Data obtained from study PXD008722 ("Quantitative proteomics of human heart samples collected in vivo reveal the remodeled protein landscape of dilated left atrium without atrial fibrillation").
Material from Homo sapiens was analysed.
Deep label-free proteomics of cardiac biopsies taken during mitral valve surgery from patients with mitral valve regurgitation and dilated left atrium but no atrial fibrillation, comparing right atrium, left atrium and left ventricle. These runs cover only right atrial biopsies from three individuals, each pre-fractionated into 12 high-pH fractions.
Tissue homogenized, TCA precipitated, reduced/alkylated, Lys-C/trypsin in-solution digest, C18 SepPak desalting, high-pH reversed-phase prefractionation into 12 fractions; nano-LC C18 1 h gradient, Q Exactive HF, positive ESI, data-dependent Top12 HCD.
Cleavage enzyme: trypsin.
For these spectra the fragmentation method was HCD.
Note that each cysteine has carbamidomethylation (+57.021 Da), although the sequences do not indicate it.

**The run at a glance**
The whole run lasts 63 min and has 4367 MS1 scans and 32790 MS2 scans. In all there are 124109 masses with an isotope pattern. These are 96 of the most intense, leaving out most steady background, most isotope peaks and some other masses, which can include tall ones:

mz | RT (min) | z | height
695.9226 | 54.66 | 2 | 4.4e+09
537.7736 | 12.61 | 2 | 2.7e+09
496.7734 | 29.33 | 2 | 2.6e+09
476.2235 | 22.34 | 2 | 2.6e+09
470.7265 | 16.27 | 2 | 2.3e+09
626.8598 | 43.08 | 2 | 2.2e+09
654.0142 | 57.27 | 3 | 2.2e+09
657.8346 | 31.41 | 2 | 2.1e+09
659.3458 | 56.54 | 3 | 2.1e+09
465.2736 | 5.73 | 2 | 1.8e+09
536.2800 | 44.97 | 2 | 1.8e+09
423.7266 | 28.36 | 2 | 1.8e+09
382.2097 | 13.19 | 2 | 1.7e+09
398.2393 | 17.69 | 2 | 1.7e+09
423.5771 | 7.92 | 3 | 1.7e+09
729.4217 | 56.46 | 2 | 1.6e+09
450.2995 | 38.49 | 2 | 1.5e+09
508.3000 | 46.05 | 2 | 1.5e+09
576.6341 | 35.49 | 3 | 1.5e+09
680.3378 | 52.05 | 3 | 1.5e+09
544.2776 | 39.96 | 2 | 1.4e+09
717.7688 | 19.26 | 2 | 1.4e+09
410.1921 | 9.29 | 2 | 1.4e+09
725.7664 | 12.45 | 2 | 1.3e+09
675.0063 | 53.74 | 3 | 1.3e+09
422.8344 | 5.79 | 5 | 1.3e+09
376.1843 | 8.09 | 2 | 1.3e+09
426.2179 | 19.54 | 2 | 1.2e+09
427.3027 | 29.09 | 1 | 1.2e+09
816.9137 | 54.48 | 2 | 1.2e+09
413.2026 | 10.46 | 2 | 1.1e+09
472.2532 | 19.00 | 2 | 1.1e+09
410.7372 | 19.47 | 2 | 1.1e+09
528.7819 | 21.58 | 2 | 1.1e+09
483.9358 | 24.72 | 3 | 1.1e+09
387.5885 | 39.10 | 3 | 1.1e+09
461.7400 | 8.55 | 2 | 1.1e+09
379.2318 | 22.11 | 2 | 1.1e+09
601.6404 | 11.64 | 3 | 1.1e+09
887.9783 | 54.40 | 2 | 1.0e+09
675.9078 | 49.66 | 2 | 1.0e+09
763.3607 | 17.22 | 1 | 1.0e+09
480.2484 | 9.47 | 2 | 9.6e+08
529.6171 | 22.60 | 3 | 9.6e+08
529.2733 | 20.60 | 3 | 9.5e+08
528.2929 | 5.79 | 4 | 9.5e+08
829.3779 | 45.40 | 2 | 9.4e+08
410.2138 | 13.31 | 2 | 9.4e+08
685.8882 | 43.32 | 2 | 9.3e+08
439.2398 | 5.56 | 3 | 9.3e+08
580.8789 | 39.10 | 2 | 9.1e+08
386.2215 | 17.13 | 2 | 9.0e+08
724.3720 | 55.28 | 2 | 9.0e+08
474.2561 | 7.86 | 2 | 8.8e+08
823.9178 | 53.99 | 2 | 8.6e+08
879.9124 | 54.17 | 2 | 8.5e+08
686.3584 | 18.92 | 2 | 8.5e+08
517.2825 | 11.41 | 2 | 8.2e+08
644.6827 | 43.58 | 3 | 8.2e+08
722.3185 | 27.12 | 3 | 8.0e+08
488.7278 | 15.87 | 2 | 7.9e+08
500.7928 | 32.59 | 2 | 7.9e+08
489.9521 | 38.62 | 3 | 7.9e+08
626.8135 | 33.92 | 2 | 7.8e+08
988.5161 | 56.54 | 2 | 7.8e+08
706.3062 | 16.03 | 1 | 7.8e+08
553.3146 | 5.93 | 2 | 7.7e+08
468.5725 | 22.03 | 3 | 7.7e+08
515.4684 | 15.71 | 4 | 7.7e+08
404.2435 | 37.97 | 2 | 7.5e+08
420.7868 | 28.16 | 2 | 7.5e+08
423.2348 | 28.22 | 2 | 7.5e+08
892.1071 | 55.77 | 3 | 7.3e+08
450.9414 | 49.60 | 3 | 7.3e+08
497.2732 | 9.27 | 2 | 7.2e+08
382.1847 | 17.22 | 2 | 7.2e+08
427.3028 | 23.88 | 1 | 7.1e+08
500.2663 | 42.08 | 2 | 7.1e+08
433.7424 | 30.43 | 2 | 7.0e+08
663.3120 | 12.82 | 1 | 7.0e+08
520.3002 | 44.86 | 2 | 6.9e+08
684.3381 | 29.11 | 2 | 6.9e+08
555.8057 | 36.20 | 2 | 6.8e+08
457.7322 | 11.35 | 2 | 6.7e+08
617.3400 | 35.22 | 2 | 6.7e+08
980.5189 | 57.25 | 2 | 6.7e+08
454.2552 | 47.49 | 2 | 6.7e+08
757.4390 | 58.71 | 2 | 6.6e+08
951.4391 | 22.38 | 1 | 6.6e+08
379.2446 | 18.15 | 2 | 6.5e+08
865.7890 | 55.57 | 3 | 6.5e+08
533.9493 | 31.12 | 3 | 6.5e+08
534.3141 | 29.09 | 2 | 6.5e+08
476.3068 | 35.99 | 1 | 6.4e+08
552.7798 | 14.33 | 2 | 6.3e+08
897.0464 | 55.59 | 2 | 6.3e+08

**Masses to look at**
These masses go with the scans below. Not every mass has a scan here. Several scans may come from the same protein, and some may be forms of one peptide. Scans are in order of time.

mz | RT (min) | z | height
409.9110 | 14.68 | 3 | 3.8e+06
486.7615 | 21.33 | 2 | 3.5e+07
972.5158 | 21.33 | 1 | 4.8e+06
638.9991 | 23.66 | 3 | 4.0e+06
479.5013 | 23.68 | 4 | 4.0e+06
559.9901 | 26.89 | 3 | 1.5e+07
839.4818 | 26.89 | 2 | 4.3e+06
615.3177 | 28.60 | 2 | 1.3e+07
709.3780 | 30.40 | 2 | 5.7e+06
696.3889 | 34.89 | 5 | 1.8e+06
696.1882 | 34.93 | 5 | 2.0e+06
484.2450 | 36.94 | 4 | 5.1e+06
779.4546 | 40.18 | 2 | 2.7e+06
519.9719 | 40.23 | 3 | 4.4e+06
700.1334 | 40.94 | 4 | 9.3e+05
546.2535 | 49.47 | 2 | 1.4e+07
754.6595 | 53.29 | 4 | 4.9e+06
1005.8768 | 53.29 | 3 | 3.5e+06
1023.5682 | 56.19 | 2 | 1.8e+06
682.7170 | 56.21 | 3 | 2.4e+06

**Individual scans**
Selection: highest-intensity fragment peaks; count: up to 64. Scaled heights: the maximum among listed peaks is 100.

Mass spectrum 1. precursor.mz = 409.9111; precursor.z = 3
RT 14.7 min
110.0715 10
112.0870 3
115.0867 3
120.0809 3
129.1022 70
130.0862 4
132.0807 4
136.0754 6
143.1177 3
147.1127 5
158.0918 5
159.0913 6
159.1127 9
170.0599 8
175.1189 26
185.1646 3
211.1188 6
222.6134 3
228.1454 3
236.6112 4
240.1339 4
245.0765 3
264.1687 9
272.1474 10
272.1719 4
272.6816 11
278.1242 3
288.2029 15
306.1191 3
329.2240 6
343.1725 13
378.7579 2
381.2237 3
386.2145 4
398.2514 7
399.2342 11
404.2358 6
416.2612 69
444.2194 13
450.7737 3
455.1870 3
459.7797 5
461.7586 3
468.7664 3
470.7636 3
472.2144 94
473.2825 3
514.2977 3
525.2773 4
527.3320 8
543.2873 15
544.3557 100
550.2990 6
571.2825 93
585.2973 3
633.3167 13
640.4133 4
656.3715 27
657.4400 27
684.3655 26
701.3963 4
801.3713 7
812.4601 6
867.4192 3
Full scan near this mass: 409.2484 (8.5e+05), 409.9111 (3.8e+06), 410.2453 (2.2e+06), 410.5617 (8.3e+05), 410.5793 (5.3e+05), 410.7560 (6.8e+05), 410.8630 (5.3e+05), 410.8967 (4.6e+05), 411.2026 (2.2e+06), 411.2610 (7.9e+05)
Top hit: ARDEVIKQLR (prob. 0.99)
Source protein: Myosin-10 (MYH10, P35580)
Annotated peaks: imm. R-NH3 112.0870, y1-NH3 158.0918, y1 175.1189, b2-NH3 211.1188, b2 228.1454, b4^2+ 236.6112, int DE 245.0765, y4-NH3^2+ 264.1687, y4^2+ 272.6816, y2 288.2029, y5^2+ 329.2240, b3 343.1725, y6^2+ 378.7579, y3-H2O 398.2514, y3-NH3 399.2342, precursor-NH3^3+ 404.2358, y3 416.2612, a4 444.2194, b4-NH3 455.1870, b8-H2O^2+ 461.7586, b8^2+ 470.7636, b4 472.2144, y4-NH3 527.3320, a5 543.2873, y4 544.3557, b5 571.2825, y5-NH3 640.4133, a6 656.3715, y5 657.4400, b6 684.3655, b7 812.4601

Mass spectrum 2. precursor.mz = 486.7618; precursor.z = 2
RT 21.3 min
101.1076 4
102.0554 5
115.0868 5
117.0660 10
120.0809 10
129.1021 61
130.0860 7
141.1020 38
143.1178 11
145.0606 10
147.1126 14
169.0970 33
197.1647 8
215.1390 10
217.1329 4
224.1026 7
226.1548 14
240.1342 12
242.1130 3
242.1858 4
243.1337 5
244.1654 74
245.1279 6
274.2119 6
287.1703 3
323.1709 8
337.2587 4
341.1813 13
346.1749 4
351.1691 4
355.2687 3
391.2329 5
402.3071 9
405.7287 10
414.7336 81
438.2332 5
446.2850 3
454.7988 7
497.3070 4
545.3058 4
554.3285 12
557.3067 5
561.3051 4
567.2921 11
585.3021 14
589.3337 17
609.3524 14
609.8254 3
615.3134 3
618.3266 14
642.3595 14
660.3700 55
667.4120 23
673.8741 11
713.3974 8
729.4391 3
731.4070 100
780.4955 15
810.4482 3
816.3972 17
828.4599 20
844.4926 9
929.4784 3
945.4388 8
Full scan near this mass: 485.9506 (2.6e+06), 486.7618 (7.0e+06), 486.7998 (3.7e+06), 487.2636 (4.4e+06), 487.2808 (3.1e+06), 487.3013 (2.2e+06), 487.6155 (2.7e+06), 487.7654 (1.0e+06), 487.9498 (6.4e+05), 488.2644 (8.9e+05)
Top hit: GSPAATPFPK (prob. 0.99)
Source protein: Nascent polypeptide-associated complex subunit alpha, muscle-specific form (NACA, E9PAV3)
Annotated peaks: imm. K 101.1076, a2 117.0660, imm. F 120.0809, y1-H2O 129.1021, y1-NH3 130.0860, int PA-CO 141.1020, b2 145.0606, y1 147.1126, int PA 169.0970, int PF-CO 217.1329, b3-H2O 224.1026, y2-H2O 226.1548, int PAA 240.1342, b3 242.1130, y2 244.1654, int PF 245.1279, int PAAT 341.1813, int TPF 346.1749, y3 391.2329, y8-H2O^2+ 405.7287, y8^2+ 414.7336, int PAATP 438.2332, int PAATPF 585.3021, y5 589.3337, y6-H2O 642.3595, y6 660.3700, y7-H2O 713.3974, y7 731.4070, y8-H2O 810.4482, y8 828.4599
Probably mixed in: KLLGPLGM[+15.9949]K/2 at m/z 486.80, with b2 242.1858, y3 351.1691, b3 355.2687, y5 561.3051, y6 618.3266, y8 844.4926

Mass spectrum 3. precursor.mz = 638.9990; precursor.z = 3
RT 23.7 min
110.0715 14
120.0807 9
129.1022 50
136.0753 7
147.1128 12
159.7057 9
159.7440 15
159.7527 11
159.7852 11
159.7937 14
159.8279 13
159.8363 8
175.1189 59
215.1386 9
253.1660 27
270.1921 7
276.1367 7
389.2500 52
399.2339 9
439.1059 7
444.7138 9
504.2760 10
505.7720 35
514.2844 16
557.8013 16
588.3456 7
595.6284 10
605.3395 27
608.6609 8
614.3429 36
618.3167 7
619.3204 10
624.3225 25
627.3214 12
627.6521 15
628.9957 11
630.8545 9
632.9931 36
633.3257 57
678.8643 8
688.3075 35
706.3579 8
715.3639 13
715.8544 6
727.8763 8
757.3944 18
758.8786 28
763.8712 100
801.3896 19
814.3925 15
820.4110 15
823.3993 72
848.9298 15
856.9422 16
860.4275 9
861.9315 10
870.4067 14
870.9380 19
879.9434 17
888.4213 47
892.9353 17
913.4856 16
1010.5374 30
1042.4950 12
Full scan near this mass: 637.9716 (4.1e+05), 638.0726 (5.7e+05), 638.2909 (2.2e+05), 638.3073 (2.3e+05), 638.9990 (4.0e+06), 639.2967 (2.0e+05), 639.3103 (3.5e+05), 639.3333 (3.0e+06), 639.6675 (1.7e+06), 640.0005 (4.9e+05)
Top hit: LRECELSPGVNRDLTR (prob. 0.99)
Source protein: Serrate RNA effector molecule homolog (SRRT, Q9BXP5)
Annotated peaks: y1 175.1189, int LT 215.1386, b2-NH3 253.1660, b2 270.1921, y3 389.2500, b3 399.2339, b7^2+ 444.7138, y4 504.2760, y9-NH3^2+ 505.7720, y9^2+ 514.2844, y10^2+ 557.8013, y11-H2O^2+ 605.3395, y11^2+ 614.3429, precursor-H2O^3+ 632.9931, precursor-NH3^3+ 633.3257, y12^2+ 678.8643, b5 688.3075, b12^2+ 706.3579, y6-NH3 757.3944, y13^2+ 758.8786, b13^2+ 763.8712, b6 801.3896, y14-H2O^2+ 814.3925, b14^2+ 820.4110, y14^2+ 823.3993, a7 860.4275, b15-H2O^2+ 861.9315, b7-H2O 870.4067, b15^2+ 870.9380, b7 888.4213, y15-NH3^2+ 892.9353, y8-NH3 913.4856, y9-NH3 1010.5374, b9 1042.4950

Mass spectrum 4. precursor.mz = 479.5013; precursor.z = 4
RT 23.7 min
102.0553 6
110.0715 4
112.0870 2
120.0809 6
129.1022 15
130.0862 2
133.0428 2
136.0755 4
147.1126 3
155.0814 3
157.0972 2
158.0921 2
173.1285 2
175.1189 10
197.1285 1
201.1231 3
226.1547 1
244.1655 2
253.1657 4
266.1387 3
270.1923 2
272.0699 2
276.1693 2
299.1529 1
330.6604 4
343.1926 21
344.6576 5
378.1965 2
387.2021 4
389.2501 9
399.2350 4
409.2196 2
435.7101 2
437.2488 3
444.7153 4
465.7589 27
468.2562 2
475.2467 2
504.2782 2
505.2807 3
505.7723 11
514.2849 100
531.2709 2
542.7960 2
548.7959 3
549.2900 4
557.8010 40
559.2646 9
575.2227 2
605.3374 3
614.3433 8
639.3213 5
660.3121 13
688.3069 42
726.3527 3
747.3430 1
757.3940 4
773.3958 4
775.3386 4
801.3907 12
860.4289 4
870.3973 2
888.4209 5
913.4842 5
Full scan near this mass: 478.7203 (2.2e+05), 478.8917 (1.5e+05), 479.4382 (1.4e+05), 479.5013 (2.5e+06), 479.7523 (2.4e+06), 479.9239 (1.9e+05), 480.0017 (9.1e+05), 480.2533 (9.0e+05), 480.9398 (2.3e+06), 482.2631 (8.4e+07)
Same neutral mass as scan 3, at another charge and at about the same time. Shared peaks include that scan's b7, b7^2+, y1, y3, y4, y9^2+, y10^2+ and y11^2+.
Top hit: LRECELSPGVNRDLTR (prob. 0.99)
Source protein: Serrate RNA effector molecule homolog (SRRT, Q9BXP5)
Annotated peaks: imm. E 102.0553, imm. R-NH3 112.0870, int GV-CO 129.1022, imm. C(cam) 133.0428, int PG 155.0814, int GV 157.0972, y1-NH3 158.0921, int LS-CO 173.1285, y1 175.1189, int LS 201.1231, b2-NH3 253.1657, b2 270.1923, y2 276.1693, y9^3+ 343.1926, b5^2+ 344.6576, y3 389.2501, b3 399.2350, b7-H2O^2+ 435.7101, y7^2+ 437.2488, b7^2+ 444.7153, y8^2+ 465.7589, precursor-NH3^4+ 475.2467, y4 504.2782, y9-H2O^2+ 505.2807, y9-NH3^2+ 505.7723, y9^2+ 514.2849, a4 531.2709, y10-H2O^2+ 548.7959, y10-NH3^2+ 549.2900, y10^2+ 557.8010, b4 559.2646, int RECE 575.2227, y11-H2O^2+ 605.3374, y11^2+ 614.3433, int PGVNRD 639.3213, a5 660.3121, b5 688.3069, y6-NH3 757.3940, a6 773.3958, b6 801.3907, a7 860.4289, b7 888.4209, y8-NH3 913.4842

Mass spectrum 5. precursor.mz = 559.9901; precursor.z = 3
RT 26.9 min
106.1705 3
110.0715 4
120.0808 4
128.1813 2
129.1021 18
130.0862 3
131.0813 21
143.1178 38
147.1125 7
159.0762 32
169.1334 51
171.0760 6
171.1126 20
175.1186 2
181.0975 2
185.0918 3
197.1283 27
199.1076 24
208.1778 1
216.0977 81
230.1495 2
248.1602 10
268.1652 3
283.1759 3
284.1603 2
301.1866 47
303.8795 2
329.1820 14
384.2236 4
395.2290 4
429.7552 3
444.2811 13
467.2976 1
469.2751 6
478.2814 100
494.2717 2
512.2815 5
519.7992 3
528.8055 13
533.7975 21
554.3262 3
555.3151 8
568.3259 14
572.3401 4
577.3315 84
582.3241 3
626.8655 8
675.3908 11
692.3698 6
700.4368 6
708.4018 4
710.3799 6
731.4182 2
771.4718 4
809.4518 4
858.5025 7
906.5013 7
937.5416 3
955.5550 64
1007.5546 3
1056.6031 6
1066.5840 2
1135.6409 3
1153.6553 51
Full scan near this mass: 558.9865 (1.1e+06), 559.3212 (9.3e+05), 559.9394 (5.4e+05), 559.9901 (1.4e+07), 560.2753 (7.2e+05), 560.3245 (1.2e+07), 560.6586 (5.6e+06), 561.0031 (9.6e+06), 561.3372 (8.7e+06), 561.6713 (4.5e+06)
Top hit: SAGIPVPTPSAKQPVTK (prob. 0.99)
Source protein: Nascent polypeptide-associated complex subunit alpha, muscle-specific form (NACA, E9PAV3)
Annotated peaks: y1-H2O 129.1021, y1-NH3 130.0862, a2 131.0813, int GI-CO 143.1178, y1 147.1125, b2 159.0762, int PV-CO 169.1334, int GI 171.1126, int PT-H2O 181.0975, int PS 185.0918, int PV 197.1283, int PT 199.1076, b3 216.0977, y2-H2O 230.1495, y2 248.1602, int GIP 268.1652, a4 301.1866, b4 329.1820, int PSAK 384.2236, int PVPT 395.2290, y8^2+ 429.7552, y4 444.2811, y9-H2O^2+ 469.2751, y9^2+ 478.2814, int PSAKQ 512.2815, y10-H2O^2+ 519.7992, y10^2+ 528.8055, y5-H2O 554.3262, y5-NH3 555.3151, y11-H2O^2+ 568.3259, y5 572.3401, y11^2+ 577.3315, int PTPSAK 582.3241, y12^2+ 626.8655, y13^2+ 675.3908, y6 700.4368, y7 771.4718, y8 858.5025, y9-H2O 937.5416, y9 955.5550, y10 1056.6031, y11-H2O 1135.6409, y11 1153.6553

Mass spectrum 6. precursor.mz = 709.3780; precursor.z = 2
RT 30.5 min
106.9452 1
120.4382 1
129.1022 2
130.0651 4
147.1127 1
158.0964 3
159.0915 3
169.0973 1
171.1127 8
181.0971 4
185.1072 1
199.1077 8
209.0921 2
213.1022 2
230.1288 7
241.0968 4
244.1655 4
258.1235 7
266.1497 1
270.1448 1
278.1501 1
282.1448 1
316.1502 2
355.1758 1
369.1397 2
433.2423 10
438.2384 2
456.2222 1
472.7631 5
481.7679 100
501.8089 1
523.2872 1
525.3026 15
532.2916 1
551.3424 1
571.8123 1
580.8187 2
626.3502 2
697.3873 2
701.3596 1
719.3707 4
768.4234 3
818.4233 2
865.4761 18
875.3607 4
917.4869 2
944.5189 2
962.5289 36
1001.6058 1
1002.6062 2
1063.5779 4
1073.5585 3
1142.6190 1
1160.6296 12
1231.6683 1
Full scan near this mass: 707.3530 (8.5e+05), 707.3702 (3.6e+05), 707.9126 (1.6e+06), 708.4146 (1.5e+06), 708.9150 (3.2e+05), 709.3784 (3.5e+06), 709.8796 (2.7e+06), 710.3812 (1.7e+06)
Top hit: WAPTPPAATPPSPK (prob. 0.99)
Source protein: Nascent polypeptide-associated complex subunit alpha, muscle-specific form (NACA, E9PAV3)
Annotated peaks: y1-H2O 129.1022, y1 147.1127, imm. W 159.0915, int AP 169.0973, int PT-CO 171.1127, int PT-H2O 181.0971, int PT 199.1077, a2 230.1288, y2 244.1655, b2 258.1235, int PPA 266.1497, int APT 270.1448, int PPS 282.1448, b3 355.1758, y9^2+ 433.2423, b4 456.2222, y10-H2O^2+ 472.7631, y10^2+ 481.7679, y11-H2O^2+ 523.2872, y5 525.3026, y11^2+ 532.2916, y12-H2O^2+ 571.8123, y12^2+ 580.8187, y6 626.3502, y7 697.3873, y8 768.4234, y9 865.4761, y10-H2O 944.5189, y10 962.5289, y11 1063.5779, y12-H2O 1142.6190, y12 1160.6296, y13 1231.6683

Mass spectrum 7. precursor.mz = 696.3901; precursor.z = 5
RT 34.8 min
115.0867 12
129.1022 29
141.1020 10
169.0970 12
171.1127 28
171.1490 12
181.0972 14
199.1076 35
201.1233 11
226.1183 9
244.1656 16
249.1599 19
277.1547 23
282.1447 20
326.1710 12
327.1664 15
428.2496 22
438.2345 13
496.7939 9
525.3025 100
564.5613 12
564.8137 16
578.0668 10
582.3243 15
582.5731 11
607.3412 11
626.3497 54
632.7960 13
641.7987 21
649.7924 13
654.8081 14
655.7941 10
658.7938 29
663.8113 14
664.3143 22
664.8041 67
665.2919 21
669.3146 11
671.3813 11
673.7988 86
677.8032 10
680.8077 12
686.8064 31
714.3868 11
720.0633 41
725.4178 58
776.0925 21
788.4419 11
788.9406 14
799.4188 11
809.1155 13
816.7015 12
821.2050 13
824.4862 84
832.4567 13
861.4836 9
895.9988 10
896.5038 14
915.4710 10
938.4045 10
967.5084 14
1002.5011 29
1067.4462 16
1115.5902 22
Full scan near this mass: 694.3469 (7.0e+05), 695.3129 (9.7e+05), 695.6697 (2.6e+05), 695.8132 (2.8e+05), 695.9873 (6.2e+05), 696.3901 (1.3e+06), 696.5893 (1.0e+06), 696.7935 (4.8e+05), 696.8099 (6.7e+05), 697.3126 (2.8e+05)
Top hit: GAPTPPAATPPSLKGGLATPPHKGAPNPAVVTPPSPK at M+2 (prob. 0.90)
Source protein: Nascent polypeptide-associated complex subunit alpha, muscle-specific form (NACA, E9PAV3)
Annotated peaks: y1-H2O 129.1022, b3 226.1183, y2 244.1656, int PPS 282.1447, b4 327.1664, y4 428.2496, int PPAAT 438.2345, y10^2+ 496.7939, y5 525.3025, y6 626.3497, y7 725.4178, y8 824.4862, y18^2+ 895.9988, y18^2+ isotope 896.5038

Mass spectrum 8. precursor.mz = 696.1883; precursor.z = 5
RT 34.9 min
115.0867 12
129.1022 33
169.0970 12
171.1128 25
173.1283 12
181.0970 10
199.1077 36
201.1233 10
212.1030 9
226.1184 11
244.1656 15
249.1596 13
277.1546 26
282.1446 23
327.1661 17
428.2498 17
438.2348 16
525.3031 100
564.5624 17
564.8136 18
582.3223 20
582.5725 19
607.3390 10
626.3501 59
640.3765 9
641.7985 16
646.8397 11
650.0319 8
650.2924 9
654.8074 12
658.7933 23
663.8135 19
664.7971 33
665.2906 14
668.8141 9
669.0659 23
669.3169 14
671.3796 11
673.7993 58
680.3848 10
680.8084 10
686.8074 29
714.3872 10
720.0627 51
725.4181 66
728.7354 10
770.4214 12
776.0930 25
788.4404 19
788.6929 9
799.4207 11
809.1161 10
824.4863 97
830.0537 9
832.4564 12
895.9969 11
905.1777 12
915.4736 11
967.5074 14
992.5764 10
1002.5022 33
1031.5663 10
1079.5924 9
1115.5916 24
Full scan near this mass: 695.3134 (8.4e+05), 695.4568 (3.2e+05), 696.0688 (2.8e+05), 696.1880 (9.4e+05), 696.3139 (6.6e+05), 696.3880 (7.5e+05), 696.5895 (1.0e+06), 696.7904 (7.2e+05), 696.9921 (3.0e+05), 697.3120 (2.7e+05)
Top hit: GAPTPPAATPPSLKGGLATPPHKGAPNPAVVTPPSPK at M+1 (prob. 0.90)
Source protein: Nascent polypeptide-associated complex subunit alpha, muscle-specific form (NACA, E9PAV3)
Annotated peaks: y1-H2O 129.1022, b3 226.1184, y2 244.1656, int PPS 282.1446, b4 327.1661, y4 428.2498, int PPAAT 438.2348, y5 525.3031, y6 626.3501, y7 725.4181, y8 824.4863, y18^2+ 895.9969, y10 992.5764

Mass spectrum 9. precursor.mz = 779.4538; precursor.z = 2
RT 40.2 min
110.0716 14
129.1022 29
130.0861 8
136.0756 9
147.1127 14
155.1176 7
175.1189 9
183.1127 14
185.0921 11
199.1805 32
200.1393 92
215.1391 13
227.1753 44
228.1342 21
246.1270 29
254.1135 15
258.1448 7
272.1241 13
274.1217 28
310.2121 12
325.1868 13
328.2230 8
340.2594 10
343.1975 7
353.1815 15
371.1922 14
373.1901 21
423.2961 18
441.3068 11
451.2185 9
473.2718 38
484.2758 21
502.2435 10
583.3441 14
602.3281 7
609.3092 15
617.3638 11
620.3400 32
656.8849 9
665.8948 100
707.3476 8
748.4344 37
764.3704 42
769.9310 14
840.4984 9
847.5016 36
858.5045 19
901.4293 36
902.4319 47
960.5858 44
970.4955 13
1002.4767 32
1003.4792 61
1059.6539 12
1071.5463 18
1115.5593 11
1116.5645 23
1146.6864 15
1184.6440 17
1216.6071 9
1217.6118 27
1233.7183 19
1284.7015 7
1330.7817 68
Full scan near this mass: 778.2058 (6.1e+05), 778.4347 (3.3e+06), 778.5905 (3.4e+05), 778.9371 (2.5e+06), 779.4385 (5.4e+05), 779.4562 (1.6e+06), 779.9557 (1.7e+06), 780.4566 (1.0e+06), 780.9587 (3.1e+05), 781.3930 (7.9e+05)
Top hit: NLPSSVLVKFPTQK (prob. 0.99)
Source protein: Nascent polypeptide-associated complex subunit alpha, muscle-specific form (NACA, E9PAV3)
Annotated peaks: y1-H2O 129.1022, y1-NH3 130.0861, y1 147.1127, int PS 185.0921, a2 200.1393, b2 228.1342, int PSS-H2O 254.1135, y2-NH3 258.1448, int PSS 272.1241, b3 325.1868, int PSSV 371.1922, y4 473.2718, int PSSVL 484.2758, int PSSVLV 583.3441, y5-H2O 602.3281, y11^2+ 617.3638, y5 620.3400, y12-H2O^2+ 656.8849, y12^2+ 665.8948, y6 748.4344, y7 847.5016, y8 960.5858, y9 1059.6539, y10 1146.6864, y11 1233.7183, y12 1330.7817
Probably mixed in: LILTLTHGTAVCTR/2 at m/z 778.43, with y1 175.1189, b2 227.1753, b3 340.2594, b4 441.3068, y6 707.3476, y7 764.3704, y8 901.4293, y9 1002.4767, y10 1115.5593, y11 1216.6071

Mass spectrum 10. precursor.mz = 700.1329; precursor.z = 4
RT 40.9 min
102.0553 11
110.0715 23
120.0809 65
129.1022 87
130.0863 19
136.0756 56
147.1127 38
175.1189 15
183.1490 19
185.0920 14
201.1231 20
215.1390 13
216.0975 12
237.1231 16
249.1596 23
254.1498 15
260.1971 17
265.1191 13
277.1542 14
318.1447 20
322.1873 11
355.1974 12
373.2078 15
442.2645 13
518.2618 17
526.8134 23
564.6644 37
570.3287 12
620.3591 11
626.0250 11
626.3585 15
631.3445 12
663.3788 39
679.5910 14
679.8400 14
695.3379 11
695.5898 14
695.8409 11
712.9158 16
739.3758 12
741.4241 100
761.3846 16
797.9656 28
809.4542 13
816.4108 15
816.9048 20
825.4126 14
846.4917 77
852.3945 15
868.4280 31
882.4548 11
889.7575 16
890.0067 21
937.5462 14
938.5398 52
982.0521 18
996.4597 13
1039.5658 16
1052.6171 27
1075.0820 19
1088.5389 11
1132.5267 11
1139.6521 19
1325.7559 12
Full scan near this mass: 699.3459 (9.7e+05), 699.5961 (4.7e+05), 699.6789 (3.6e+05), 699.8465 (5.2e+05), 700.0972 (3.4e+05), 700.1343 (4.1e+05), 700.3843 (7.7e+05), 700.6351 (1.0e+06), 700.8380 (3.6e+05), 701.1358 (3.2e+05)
Top hit: GTLTYLADSPSPLGVSVSPQTKRPPTK (prob. 0.99)
Source protein: Nascent polypeptide-associated complex subunit alpha, muscle-specific form (NACA, E9PAV3)
Annotated peaks: y1-H2O 129.1022, y1-NH3 130.0863, imm. Y 136.0756, y1 147.1127, int SP 185.0920, int TL 215.1390, int TY-CO 237.1231, int YL-CO 249.1596, b3-H2O 254.1498, int TY 265.1191, int YL 277.1542, b4-H2O 355.1974, b4 373.2078, y4 442.2645, b5-H2O 518.2618, y9^2+ 526.8134, y16^3+ 564.6644, y10^2+ 570.3287, y18^3+ 626.0250, y18^3+ isotope 626.3585, b6-H2O 631.3445, y12^2+ 663.3788, y13^2+ 712.9158, y14^2+ 741.4241, y15^2+ 797.9656, y16^2+ 846.4917, y17^2+ 890.0067, y18^2+ 938.5398, y19^2+ 982.0521, y20^2+ 1039.5658, y9 1052.6171, y21^2+ 1075.0820, y10 1139.6521, y12 1325.7559

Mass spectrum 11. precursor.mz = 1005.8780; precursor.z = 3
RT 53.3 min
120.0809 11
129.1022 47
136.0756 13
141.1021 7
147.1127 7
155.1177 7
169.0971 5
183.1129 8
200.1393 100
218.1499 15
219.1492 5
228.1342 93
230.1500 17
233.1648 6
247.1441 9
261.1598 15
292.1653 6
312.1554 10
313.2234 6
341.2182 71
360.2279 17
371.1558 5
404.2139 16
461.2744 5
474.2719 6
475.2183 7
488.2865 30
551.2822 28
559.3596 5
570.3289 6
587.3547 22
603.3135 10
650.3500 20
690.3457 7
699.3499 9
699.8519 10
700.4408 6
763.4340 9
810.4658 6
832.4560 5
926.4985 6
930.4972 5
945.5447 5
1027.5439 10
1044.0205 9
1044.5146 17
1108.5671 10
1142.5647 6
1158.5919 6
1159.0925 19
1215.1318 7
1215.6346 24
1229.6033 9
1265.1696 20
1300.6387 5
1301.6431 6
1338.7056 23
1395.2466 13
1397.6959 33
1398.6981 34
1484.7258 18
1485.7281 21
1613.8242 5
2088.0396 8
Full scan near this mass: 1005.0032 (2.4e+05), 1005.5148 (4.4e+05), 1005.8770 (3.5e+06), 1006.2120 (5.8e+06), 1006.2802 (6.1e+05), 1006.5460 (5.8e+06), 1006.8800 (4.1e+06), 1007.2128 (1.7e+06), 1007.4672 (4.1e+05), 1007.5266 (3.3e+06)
Top hit: NILFVITKPDVYKSPASDTYIVFGEAK (prob. 0.99)
Source protein: Nascent polypeptide-associated complex subunit alpha, muscle-specific form (NACA, E9PAV3)
Annotated peaks: imm. F 120.0809, y1-H2O 129.1022, imm. Y 136.0756, int PA-CO 141.1021, y1 147.1127, int PA 169.0971, a2 200.1393, y2 218.1499, int FV-CO 219.1492, b2 228.1342, int TK 230.1500, int LF-CO 233.1648, int FV 247.1441, int LF 261.1598, int YK 292.1653, int PDV 312.1554, a3 313.2234, b3 341.2182, int LFV 360.2279, int PASD 371.1558, y4 404.2139, int FVIT 461.2744, int PDVY 475.2183, b4 488.2865, y5 551.2822, a5 559.3596, b5-NH3 570.3289, b5 587.3547, int PDVYK 603.3135, y6 650.3500, y13-H2O^2+ 690.3457, y13^2+ 699.3499, y13^2+ isotope 699.8519, b6 700.4408, y7 763.4340, y8 926.4985, y9 1027.5439, y19^2+ 1044.0205, y19^2+ isotope 1044.5146, y10 1142.5647, y21^2+ 1158.5919, y22^2+ 1215.1318, y11 1229.6033, y12 1300.6387, y12 isotope 1301.6431, y13 1397.6959, y13 isotope 1398.6981, y14 1484.7258, y14 isotope 1485.7281

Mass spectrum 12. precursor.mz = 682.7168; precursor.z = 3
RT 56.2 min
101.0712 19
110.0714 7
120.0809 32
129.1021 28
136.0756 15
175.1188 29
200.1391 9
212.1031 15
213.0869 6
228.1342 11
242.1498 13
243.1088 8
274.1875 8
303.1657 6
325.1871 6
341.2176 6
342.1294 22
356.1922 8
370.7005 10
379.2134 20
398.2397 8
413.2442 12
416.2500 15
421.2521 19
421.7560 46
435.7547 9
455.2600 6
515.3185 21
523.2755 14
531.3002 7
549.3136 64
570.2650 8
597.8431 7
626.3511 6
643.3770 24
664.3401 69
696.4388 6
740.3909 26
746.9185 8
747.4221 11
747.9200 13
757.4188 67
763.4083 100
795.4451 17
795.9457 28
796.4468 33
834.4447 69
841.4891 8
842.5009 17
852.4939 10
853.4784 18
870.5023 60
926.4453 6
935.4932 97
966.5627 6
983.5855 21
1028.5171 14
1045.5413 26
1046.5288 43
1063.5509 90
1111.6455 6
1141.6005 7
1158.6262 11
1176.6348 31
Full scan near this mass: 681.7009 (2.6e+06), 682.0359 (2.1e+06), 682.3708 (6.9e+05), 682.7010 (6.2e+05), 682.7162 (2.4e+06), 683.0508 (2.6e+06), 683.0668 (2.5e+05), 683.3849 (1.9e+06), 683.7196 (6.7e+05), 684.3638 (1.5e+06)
Top hit: SSKLVQNIIQTAVDQFVR (prob. 0.99)
Source protein: A-kinase anchor protein 12 (AKAP12, Q02952)
Annotated peaks: imm. Q 101.0712, imm. F 120.0809, y1 175.1188, int VQ-CO 200.1391, int VQ 228.1342, int IQ 242.1498, int QN 243.1088, y2 274.1875, b3 303.1657, int LVQ 341.2176, int QNI 356.1922, b7-NH3^2+ 370.7005, b7^2+ 379.2134, b4-H2O 398.2397, b4 416.2500, y3 421.2521, b8^2+ 435.7547, int LVQN 455.2600, b5 515.3185, y9-H2O^2+ 523.2755, y4-H2O 531.3002, y4 549.3136, b11-H2O^2+ 597.8431, b6-NH3 626.3511, b6 643.3770, y5 664.3401, b7-NH3 740.3909, b7 757.4188, y6 763.4083, y7 834.4447, b8-H2O 852.4939, b8-NH3 853.4784, b8 870.5023, y8 935.4932, b9-NH3 966.5627, b9 983.5855, y9-H2O 1045.5413, y9-NH3 1046.5288, y9 1063.5509, b10 1111.6455, y10-H2O 1158.6262, y10 1176.6348

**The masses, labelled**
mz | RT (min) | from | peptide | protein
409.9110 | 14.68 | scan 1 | ARDEVIKQLR | MYH10
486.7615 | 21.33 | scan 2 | GSPAATPFPK | NACA
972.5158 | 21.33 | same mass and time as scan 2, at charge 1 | GSPAATPFPK | NACA
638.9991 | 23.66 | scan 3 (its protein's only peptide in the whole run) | LRECELSPGVNRDLTR | SRRT (rests on one peptide)
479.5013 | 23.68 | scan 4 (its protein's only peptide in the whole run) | LRECELSPGVNRDLTR | SRRT (rests on one peptide)
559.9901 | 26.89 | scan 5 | SAGIPVPTPSAKQPVTK | NACA
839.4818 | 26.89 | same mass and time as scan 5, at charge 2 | SAGIPVPTPSAKQPVTK | NACA
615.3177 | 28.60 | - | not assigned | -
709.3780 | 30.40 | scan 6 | WAPTPPAATPPSPK | NACA
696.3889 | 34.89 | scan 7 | GAPTPPAATPPSLKGGLATPPHKGAPNPAVVTPPSPK at M+2 | NACA
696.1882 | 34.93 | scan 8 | GAPTPPAATPPSLKGGLATPPHKGAPNPAVVTPPSPK at M+1 | NACA
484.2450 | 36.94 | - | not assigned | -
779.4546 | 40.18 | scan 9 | NLPSSVLVKFPTQK | NACA
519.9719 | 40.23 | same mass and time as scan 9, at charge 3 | NLPSSVLVKFPTQK | NACA
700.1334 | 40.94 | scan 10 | GTLTYLADSPSPLGVSVSPQTKRPPTK | NACA
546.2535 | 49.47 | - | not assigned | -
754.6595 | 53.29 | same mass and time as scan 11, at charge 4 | NILFVITKPDVYKSPASDTYIVFGEAK | NACA
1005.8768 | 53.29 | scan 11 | NILFVITKPDVYKSPASDTYIVFGEAK | NACA
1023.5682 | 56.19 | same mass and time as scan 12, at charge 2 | SSKLVQNIIQTAVDQFVR | AKAP12
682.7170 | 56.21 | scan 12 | SSKLVQNIIQTAVDQFVR | AKAP12

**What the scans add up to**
- Scans 2, 5, 6, 7, 8, 9, 10 and 11: 7 peptides of Nascent polypeptide-associated complex subunit alpha, muscle-specific form (NACA, E9PAV3). These scans cover residues 517-530, 785-811, 961-974, 1021-1030, 1262-1298, 1867-1883 and 1964-1990 of its 2078 residues.